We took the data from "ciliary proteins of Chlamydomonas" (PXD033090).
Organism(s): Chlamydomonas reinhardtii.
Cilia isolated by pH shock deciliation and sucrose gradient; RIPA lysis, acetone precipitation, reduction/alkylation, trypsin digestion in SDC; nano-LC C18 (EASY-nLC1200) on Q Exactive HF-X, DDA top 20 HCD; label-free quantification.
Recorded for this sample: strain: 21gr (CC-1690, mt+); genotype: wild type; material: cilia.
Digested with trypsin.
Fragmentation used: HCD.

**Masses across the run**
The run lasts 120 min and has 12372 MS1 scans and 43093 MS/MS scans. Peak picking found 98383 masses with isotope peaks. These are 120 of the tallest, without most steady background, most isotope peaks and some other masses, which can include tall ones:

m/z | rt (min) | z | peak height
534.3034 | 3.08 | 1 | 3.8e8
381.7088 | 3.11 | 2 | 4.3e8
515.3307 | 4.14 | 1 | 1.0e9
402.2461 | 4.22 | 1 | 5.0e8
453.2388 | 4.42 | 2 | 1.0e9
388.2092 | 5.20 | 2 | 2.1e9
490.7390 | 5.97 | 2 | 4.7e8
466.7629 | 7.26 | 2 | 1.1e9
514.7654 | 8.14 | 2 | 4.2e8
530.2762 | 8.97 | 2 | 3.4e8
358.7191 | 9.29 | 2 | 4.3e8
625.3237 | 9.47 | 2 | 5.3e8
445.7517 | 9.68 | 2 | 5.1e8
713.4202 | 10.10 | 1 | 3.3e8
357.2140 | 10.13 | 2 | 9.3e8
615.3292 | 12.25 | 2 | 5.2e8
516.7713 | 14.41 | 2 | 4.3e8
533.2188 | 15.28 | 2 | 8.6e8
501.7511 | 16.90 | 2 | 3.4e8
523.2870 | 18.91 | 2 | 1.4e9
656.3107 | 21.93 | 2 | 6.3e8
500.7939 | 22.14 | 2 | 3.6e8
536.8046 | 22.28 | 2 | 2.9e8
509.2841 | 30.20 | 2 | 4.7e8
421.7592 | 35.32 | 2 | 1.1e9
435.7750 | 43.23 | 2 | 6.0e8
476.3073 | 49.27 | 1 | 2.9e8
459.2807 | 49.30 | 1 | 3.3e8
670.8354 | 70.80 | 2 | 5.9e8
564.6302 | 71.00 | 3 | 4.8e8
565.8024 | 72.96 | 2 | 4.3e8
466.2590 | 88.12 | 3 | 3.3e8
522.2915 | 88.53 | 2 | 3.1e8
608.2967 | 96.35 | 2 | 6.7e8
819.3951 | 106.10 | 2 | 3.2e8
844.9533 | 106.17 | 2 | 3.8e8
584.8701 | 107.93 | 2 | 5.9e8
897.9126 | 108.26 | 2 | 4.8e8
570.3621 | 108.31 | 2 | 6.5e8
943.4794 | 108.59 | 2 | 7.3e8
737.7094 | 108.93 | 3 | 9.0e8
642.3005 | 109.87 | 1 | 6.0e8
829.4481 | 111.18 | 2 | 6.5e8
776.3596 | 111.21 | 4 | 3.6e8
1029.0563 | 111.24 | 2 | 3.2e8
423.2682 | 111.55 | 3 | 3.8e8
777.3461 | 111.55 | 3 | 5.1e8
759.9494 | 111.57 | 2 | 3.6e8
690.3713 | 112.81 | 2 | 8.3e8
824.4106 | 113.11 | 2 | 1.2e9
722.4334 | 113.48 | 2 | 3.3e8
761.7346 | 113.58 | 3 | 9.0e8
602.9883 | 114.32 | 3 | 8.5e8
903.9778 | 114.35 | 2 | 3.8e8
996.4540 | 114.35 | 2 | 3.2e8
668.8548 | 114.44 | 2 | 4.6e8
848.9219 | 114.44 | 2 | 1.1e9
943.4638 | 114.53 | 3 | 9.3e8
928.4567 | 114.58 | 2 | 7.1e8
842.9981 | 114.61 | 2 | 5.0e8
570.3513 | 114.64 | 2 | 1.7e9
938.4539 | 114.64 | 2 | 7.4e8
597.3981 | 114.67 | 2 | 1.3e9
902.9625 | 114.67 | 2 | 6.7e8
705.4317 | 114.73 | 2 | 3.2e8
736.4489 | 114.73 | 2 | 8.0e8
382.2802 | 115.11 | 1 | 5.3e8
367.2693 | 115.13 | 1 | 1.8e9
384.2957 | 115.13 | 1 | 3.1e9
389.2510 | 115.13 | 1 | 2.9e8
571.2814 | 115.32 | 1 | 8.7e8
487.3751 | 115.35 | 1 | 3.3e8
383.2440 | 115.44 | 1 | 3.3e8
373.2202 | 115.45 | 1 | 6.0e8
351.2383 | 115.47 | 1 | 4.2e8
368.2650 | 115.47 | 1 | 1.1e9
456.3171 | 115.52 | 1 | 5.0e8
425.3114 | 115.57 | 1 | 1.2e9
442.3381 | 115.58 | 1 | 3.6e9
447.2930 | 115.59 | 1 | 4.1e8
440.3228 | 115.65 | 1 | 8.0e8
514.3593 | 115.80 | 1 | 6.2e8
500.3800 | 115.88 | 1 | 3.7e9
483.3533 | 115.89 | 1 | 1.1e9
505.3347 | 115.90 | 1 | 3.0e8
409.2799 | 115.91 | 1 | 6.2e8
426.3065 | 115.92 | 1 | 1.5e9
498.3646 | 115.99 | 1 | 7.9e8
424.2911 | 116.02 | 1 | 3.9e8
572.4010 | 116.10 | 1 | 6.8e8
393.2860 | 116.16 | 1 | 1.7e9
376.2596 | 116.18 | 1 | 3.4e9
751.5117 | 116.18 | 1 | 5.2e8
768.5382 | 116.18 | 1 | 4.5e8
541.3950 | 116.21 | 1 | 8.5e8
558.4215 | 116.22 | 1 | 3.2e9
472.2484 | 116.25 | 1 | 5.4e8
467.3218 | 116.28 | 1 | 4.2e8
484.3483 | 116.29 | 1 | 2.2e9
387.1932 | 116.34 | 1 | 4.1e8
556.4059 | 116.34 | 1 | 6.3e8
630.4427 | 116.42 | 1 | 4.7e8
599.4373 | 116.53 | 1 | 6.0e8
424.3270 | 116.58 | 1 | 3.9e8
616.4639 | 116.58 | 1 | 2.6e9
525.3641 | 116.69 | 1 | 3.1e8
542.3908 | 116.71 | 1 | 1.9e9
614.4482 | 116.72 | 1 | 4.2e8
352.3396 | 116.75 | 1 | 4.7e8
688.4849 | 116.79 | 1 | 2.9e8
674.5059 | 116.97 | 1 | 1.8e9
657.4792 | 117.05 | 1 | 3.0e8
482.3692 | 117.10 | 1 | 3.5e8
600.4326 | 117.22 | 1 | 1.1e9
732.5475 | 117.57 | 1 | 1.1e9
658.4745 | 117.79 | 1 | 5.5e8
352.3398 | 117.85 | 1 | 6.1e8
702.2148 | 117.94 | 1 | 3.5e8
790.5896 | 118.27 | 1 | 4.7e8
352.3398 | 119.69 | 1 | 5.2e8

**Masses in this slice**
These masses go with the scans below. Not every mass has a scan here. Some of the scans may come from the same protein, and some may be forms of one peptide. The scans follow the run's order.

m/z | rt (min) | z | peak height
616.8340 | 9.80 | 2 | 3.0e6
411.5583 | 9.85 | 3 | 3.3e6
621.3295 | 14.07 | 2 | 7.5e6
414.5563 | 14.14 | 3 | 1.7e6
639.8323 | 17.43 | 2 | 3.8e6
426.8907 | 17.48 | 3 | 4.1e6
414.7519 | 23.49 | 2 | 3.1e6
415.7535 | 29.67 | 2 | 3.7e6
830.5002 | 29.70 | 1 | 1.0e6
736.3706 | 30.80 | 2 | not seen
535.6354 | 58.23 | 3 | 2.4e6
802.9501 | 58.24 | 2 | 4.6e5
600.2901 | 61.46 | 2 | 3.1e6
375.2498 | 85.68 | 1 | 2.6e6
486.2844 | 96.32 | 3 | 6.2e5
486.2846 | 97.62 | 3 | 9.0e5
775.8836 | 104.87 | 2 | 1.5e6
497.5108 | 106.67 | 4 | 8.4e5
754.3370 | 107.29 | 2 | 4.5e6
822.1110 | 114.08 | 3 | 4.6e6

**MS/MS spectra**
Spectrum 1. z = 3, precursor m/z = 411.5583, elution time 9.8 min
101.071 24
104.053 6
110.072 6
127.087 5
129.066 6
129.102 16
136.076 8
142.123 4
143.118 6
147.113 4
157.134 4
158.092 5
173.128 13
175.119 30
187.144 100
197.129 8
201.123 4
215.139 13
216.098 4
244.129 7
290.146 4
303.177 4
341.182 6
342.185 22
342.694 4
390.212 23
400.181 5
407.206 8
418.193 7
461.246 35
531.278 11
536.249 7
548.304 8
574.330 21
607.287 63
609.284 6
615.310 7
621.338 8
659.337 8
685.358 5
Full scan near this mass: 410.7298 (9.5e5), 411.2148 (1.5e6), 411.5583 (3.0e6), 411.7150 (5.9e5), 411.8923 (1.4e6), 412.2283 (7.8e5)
ID: KDSSLQIASQR (prob. 99%)
From: Cilia- and flagella-associated protein 73 (FAP73, M1V4Y8)
Fragment assignments:
m/z 461.25: y4
m/z 175.12: y1
m/z 101.07: imm(Q)
m/z 390.21: y3
m/z 574.33: y5
m/z 531.28: b5
m/z 659.34: b6
m/z 418.19: b4
m/z 244.13: b2
m/z 400.18: b4-H2O
m/z 158.09: y1-NH3
m/z 685.36: y6-NH3
m/z 303.18: y2
m/z 342.69: y6-H2O++

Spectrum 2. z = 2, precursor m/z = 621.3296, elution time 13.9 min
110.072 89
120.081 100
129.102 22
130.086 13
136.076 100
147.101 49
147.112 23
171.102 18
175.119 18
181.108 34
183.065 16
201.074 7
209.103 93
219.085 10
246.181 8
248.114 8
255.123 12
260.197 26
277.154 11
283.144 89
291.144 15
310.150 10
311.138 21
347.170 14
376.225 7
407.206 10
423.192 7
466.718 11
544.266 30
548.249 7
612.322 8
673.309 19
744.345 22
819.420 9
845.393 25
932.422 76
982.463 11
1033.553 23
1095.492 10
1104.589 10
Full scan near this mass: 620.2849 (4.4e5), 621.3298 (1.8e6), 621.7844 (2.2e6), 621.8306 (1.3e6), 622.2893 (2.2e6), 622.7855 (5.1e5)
ID: HATLSATNADLK (prob. 99%)
From: Cilia- and flagella-associated protein 73 (FAP73, M1V4Y8)
Fragment assignments:
m/z 209.10: b2
m/z 110.07: imm(H)
m/z 181.11: a2
m/z 260.20: y2
m/z 147.11: y1
m/z 1033.55: y10
m/z 129.10: y1-H2O
m/z 130.09: y1-NH3
m/z 982.46: b10
m/z 1104.59: y11
m/z 310.15: b3
m/z 819.42: y8
m/z 612.32: precursor-H2O++
Looks chimeric with: FYSTAEHMTR/2 at m/z 621.78, with y1 175.12, b2 311.14, y3 407.21, y4 544.27, y5 673.31, y6 744.35, y7 845.39, y8 932.42, y9 1095.49

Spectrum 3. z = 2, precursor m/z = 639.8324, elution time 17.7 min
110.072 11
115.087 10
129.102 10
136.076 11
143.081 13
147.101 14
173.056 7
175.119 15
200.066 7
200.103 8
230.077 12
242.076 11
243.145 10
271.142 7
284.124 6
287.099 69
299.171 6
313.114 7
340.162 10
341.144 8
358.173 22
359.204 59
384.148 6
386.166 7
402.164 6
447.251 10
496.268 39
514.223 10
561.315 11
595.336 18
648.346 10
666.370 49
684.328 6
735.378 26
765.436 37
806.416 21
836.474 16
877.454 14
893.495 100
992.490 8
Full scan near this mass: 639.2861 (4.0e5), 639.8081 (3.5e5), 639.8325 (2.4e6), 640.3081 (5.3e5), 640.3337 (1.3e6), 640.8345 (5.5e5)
ID: DGGGVGAVAVHPSR (prob. 99%)
From: Cilia- and flagella-associated protein 44 (CFAP44, A8J1V4)
Fragment assignments:
m/z 893.50: y9
m/z 287.10: b4
m/z 359.20: y3
m/z 666.37: y6
m/z 496.27: y4
m/z 765.44: y7
m/z 358.17: a5
m/z 595.34: y5
m/z 836.47: y8
m/z 175.12: y1
m/z 230.08: b3
m/z 110.07: imm(H)
m/z 514.22: b7
m/z 447.25: y9++
m/z 386.17: b5
m/z 271.14: internal-GGGV
m/z 173.06: b2
m/z 299.17: internal-GAVA
m/z 684.33: b9
Looks chimeric with: AAGSDAASSPAFAR/2 at m/z 639.81, with b2 143.08, b3 200.10, b5 402.16, y5 561.32, y6 648.35, y7 735.38, y8 806.42, y9 877.45

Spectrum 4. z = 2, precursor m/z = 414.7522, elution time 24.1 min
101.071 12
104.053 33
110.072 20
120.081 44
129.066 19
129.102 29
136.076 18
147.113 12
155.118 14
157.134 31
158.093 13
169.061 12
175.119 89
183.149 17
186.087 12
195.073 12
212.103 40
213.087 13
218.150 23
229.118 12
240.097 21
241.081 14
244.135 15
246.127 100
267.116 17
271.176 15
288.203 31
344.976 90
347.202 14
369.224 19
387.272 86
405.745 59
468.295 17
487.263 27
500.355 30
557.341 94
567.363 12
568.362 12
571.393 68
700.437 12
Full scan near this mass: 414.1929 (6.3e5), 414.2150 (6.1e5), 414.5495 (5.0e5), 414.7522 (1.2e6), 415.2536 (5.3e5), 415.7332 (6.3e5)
ID: QEAIVLR (prob. 99%)
From: Cilia- and flagella-associated protein 44 (CFAP44, A8J1V4)
Fragment assignments:
m/z 175.12: y1
m/z 387.27: y3
m/z 571.39: y5
m/z 405.75: precursor-H2O++
m/z 288.20: y2
m/z 500.36: y4
m/z 240.10: b2-H2O
m/z 271.18: y2-NH3
m/z 241.08: b2-NH3
m/z 158.09: y1-NH3
m/z 700.44: y6
m/z 101.07: a1

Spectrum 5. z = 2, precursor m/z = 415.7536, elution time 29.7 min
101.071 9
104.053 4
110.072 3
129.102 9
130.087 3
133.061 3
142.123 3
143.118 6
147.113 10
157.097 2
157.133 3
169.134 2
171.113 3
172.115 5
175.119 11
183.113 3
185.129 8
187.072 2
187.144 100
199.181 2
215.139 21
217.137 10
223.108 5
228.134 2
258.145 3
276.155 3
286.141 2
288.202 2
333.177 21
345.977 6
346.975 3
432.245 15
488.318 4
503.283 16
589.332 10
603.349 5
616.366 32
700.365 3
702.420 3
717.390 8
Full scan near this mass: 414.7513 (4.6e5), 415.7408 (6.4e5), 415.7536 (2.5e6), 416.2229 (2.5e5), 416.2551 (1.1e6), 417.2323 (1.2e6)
ID: TLLAVGEK (prob. 99%)
From: Cilia- and flagella-associated protein 44 (CFAP44, A8J1V4)
Fragment assignments:
m/z 187.14: a2
m/z 616.37: y6
m/z 333.18: y3
m/z 215.14: b2
m/z 503.28: y5
m/z 432.25: y4
m/z 147.11: y1
m/z 129.10: y1-H2O
m/z 185.13: internal-LA
m/z 143.12: internal-AV-CO
m/z 258.15: y2-H2O
m/z 276.16: y2
m/z 130.09: y1-NH3
m/z 157.13: internal-LA-CO
m/z 171.11: internal-AV
m/z 286.14: internal-VGE
m/z 228.13: internal-AVG
m/z 187.07: internal-GE
m/z 157.10: internal-VG

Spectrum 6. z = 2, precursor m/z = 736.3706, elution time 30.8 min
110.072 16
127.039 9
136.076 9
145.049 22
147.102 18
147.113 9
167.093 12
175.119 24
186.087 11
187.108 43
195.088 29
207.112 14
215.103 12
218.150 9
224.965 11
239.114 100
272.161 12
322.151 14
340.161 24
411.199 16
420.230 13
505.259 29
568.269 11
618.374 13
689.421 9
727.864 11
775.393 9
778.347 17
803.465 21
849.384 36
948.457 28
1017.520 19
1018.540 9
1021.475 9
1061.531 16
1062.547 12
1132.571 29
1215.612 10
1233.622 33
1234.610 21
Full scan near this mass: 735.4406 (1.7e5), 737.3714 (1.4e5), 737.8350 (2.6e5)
ID: THTALVASADGC(+57.02)LR (prob. 99%)
From: Cilia- and flagella-associated protein 44 (CFAP44, A8J1V4)
Fragment assignments:
m/z 239.11: b2
m/z 849.38: y8
m/z 1233.62: y12
m/z 505.26: y4
m/z 1132.57: y11
m/z 948.46: y9
m/z 175.12: y1
m/z 340.16: b3
m/z 778.35: y7
m/z 1061.53: y10
m/z 110.07: imm(H)
m/z 411.20: b4
m/z 322.15: b3-H2O
m/z 727.86: precursor-NH3++
m/z 1215.61: y12-H2O

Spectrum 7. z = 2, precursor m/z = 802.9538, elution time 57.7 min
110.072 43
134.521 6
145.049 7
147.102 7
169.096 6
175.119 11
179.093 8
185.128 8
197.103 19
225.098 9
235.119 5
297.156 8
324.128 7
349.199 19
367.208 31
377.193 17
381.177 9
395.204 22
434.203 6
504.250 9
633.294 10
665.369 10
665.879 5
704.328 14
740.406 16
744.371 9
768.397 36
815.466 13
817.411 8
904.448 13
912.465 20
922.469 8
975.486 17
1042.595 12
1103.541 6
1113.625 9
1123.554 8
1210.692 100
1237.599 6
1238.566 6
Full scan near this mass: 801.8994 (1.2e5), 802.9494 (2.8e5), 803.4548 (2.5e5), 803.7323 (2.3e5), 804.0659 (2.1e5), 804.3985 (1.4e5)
ID: VASHPAGAVAGLQLSAR (prob. 80%)
From: Cilia- and flagella-associated protein 44 (CFAP44, A8J1V4), if the peptide is right
Fragment assignments:
m/z 1210.69: y13
m/z 110.07: imm(H)
m/z 367.21: a4
m/z 395.20: b4
m/z 197.10: internal-SH-CO
m/z 377.19: b4-H2O
m/z 815.47: y8
m/z 1042.60: y11
m/z 175.12: y1
m/z 665.37: y14-H2O++
m/z 1113.63: y12
m/z 225.10: internal-SH
m/z 297.16: internal-PAGA
m/z 169.10: internal-PA
m/z 235.12: internal-HP
Looks chimeric with: RPSQEGLPGPEASQASLAESQGGR/3 at m/z 803.73, with y5 504.25, y6 633.29, y7 704.33, b7 768.40, y8 817.41, y9 904.45, b9 922.47, y10 975.49, y11 1103.54

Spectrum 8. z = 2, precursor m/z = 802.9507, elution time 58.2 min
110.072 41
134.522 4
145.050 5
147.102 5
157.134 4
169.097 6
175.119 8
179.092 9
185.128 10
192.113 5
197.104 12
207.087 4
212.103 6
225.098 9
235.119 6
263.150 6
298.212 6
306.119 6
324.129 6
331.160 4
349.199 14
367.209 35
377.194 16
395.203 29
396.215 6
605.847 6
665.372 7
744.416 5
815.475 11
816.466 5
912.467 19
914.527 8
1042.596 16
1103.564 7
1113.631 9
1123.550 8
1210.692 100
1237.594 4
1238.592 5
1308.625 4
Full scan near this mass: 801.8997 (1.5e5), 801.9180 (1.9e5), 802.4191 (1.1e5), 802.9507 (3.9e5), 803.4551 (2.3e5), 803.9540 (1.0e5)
ID: VASHPAGAVAGLQLSAR (prob. 90%)
From: Cilia- and flagella-associated protein 44 (CFAP44, A8J1V4)
Fragment assignments:
m/z 1210.69: y13
m/z 110.07: imm(H)
m/z 367.21: a4
m/z 395.20: b4
m/z 377.19: b4-H2O
m/z 1042.60: y11
m/z 197.10: internal-SH-CO
m/z 815.48: y8
m/z 1113.63: y12
m/z 225.10: internal-SH
m/z 175.12: y1
m/z 914.53: y9
m/z 665.37: y14-H2O++
m/z 235.12: internal-HP
m/z 605.85: y13++
m/z 169.10: internal-PA
m/z 744.42: y16-H2O++
m/z 207.09: internal-SH-H2O

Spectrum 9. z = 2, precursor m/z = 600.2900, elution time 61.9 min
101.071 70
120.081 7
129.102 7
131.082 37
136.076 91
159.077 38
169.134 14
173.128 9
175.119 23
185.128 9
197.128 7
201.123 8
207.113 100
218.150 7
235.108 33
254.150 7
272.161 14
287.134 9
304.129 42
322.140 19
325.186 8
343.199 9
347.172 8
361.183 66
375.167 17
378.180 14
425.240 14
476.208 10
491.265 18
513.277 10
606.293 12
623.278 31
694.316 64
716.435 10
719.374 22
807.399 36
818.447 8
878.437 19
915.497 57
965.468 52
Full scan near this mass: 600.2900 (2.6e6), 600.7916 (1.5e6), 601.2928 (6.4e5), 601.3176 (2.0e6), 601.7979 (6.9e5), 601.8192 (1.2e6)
ID: AYSALAFDGER (prob. 99%)
From: Cilia- and flagella-associated protein 44 (CFAP44, A8J1V4)
Fragment assignments:
m/z 207.11: a2
m/z 136.08: imm(Y)
m/z 361.18: y3
m/z 694.32: y6
m/z 965.47: y9
m/z 304.13: b3-H2O
m/z 159.08: internal-SA
m/z 131.08: internal-SA-CO
m/z 807.40: y7
m/z 235.11: b2
m/z 623.28: y5
m/z 175.12: y1
m/z 878.44: y8
m/z 322.14: b3
m/z 375.17: b4-H2O
m/z 272.16: internal-SAL
m/z 476.21: y4
m/z 287.13: y2-NH3
m/z 185.13: internal-AL
m/z 343.20: internal-SALA
m/z 120.08: imm(F)
m/z 254.15: internal-SAL-H2O

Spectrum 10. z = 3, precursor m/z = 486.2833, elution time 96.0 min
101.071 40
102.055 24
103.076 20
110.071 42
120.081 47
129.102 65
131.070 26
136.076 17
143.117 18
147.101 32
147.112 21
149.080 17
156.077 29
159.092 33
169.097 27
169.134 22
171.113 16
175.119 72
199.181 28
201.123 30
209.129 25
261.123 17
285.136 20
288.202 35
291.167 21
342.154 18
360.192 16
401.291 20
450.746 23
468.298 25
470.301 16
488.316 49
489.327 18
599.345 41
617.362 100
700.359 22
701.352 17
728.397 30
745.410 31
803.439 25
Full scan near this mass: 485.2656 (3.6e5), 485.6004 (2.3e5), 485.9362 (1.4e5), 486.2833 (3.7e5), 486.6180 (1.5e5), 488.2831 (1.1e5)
ID: LKDLELQESLIR (prob. 99%)
From: Cilia- and flagella-associated protein 73 (FAP73, M1V4Y8)
Fragment assignments:
m/z 617.36: y5
m/z 175.12: y1
m/z 488.32: y4
m/z 599.35: b5
m/z 101.07: imm(Q)
m/z 288.20: y2
m/z 745.41: y6
m/z 728.40: y6-NH3
m/z 102.06: imm(E)
m/z 291.17: b5-H2O++
m/z 401.29: y3
m/z 470.30: b4

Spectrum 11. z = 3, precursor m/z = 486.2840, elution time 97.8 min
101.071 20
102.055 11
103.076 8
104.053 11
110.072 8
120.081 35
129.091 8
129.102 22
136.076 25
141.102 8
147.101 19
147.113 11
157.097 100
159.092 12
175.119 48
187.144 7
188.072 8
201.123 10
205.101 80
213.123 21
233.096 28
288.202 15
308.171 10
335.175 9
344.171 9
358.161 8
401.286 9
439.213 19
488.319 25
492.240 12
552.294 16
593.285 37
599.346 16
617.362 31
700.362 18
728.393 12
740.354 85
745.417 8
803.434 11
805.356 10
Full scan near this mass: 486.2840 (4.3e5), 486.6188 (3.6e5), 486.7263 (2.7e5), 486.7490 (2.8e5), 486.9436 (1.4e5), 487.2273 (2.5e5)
The same precursor as scan 10, but 2 min later. The peaks in common include scan 10's b5, y1, y2, y3, y4, y5 and y6.
ID: LKDLELQESLIR (prob. 99%)
From: Cilia- and flagella-associated protein 73 (FAP73, M1V4Y8)
Fragment assignments:
m/z 175.12: y1
m/z 617.36: y5
m/z 488.32: y4
m/z 101.07: imm(Q)
m/z 599.35: b5
m/z 288.20: y2
m/z 728.39: y6-NH3
m/z 102.06: imm(E)
m/z 401.29: y3
m/z 745.42: y6
Looks chimeric with: HGLMLVGYSYGMK/3 at m/z 485.91, with y1 147.11, b3 308.17, y3 335.18, b4 439.21, b5 552.29, y7 805.36

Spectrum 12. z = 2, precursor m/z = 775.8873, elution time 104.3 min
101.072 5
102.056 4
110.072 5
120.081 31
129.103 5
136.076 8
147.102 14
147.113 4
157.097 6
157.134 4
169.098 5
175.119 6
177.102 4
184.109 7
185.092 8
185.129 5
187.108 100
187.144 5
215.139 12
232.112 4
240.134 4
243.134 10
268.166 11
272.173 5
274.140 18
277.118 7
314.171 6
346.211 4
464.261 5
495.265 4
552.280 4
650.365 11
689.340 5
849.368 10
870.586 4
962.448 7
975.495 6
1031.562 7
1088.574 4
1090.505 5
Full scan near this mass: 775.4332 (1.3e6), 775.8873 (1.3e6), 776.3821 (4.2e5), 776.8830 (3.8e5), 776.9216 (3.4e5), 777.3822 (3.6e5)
ID: QMFEVQEALEAQK (prob. 60%)
From: Cilia- and flagella-associated protein 73 (FAP73, M1V4Y8), if the peptide is right
Fragment assignments:
m/z 120.08: imm(F)
m/z 129.10: y1-H2O
m/z 101.07: a1
m/z 102.06: imm(E)
m/z 232.11: a2
m/z 147.11: y1
m/z 346.21: y3

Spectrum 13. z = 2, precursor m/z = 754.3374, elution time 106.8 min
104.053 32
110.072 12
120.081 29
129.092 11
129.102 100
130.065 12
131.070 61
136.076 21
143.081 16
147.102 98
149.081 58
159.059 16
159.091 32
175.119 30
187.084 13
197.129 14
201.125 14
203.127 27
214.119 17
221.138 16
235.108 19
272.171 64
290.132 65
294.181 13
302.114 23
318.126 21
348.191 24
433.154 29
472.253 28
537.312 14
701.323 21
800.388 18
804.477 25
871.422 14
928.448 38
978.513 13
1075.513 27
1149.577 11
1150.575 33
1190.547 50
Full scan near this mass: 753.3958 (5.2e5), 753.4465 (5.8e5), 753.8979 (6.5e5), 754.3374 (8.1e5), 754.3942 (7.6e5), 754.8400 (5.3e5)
ID: MWDFGAVNDAEPR (prob. 99%)
From: Cilia- and flagella-associated protein 44 (CFAP44, A8J1V4)
Fragment assignments:
m/z 290.13: a2
m/z 272.17: y2
m/z 1190.55: y11
m/z 928.45: y9
m/z 104.05: imm(M)
m/z 159.09: imm(W)
m/z 175.12: y1
m/z 120.08: imm(F)
m/z 433.15: b3
m/z 472.25: y4
m/z 1075.51: y10
m/z 302.11: internal-WD
m/z 318.13: b2
m/z 701.32: y6
m/z 800.39: y7
m/z 214.12: internal-VN
m/z 871.42: y8

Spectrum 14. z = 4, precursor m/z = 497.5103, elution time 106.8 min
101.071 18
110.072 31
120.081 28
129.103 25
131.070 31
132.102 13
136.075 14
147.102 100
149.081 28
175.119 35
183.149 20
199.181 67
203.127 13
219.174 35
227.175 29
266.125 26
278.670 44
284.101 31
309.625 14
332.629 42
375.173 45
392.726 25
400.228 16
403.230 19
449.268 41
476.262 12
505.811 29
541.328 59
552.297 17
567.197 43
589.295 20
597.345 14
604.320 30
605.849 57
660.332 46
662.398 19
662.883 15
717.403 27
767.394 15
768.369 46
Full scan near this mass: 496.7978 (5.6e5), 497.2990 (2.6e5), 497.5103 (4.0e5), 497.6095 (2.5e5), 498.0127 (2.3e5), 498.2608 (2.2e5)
ID: PC(+57.02)HDGPIEALLLDRPAGR (prob. 99%)
From: Cilia- and flagella-associated protein 44 (CFAP44, A8J1V4)
Fragment assignments:
m/z 541.33: y10++
m/z 605.85: y11++
m/z 278.67: y5++
m/z 567.20: b5
m/z 332.63: b6++
m/z 449.27: y8++
m/z 175.12: y1
m/z 284.10: b5++
m/z 110.07: imm(H)
m/z 505.81: y9++
m/z 392.73: y7++
m/z 662.40: y12++
m/z 400.23: y4

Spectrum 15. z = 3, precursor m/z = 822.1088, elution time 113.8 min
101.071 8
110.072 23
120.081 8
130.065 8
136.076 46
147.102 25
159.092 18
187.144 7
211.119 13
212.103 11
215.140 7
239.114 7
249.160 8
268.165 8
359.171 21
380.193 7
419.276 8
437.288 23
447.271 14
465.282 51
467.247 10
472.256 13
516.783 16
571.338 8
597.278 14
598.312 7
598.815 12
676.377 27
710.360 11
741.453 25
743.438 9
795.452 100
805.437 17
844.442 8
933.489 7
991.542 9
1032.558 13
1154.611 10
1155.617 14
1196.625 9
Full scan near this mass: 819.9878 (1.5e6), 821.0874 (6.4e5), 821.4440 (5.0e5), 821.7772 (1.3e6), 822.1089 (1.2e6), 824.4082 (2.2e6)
ID: ARPGPASAGPAVYIYSYPGLEVVK via the M+2 peak (prob. 90%)
From: Cilia- and flagella-associated protein 44 (CFAP44, A8J1V4)
Fragment assignments:
m/z 136.08: imm(Y)
m/z 741.45: y7
m/z 516.78: b12++
m/z 1155.62: y10 isotope
m/z 211.12: b2-NH3
m/z 1032.56: b12
m/z 598.82: b13++ isotope
m/z 1154.61: y10
m/z 467.25: b11++
m/z 991.54: y9
m/z 268.17: internal-PAV
m/z 844.44: b10-H2O
m/z 598.31: b13++
m/z 933.49: b11

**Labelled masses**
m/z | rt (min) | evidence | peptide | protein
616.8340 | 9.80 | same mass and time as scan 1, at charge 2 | KDSSLQIASQR | FAP73
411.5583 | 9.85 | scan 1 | KDSSLQIASQR | FAP73
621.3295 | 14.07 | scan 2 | HATLSATNADLK | FAP73
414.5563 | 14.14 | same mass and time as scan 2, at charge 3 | HATLSATNADLK | FAP73
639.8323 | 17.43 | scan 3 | DGGGVGAVAVHPSR | CFAP44
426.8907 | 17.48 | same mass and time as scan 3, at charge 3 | DGGGVGAVAVHPSR | CFAP44
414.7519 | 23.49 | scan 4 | QEAIVLR | CFAP44
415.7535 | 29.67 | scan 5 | TLLAVGEK | CFAP44
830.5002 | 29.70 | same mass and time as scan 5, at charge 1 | TLLAVGEK | CFAP44
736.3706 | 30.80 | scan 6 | THTALVASADGC(+57.02)LR | CFAP44
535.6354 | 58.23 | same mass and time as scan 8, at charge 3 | VASHPAGAVAGLQLSAR | CFAP44
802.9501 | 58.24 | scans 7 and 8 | VASHPAGAVAGLQLSAR | CFAP44
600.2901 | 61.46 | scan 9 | AYSALAFDGER | CFAP44
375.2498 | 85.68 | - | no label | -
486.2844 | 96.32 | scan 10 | LKDLELQESLIR | FAP73
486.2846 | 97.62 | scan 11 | LKDLELQESLIR | FAP73
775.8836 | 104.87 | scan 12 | QMFEVQEALEAQK (uncertain) | FAP73, if the peptide is right
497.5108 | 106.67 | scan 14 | PC(+57.02)HDGPIEALLLDRPAGR | CFAP44
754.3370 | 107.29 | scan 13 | MWDFGAVNDAEPR | CFAP44
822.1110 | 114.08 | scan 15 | ARPGPASAGPAVYIYSYPGLEVVK via the M+2 peak | CFAP44

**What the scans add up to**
- Scans 1, 2, 10 and 11: 3 peptides of Cilia- and flagella-associated protein 73 (FAP73, M1V4Y8). These scans cover residues 66-77, 161-172 and 228-238 of its 308 residues. Scan 12 may belong here too.
- Scans 3, 4, 5, 6, 8, 9, 13, 14 and 15: 9 peptides of Cilia- and flagella-associated protein 44 (CFAP44, A8J1V4). These scans cover residues 65-110, 119-129, 151-157, 254-271, 283-295 and 358-388 of its 1764 residues. Scan 7 may belong here too.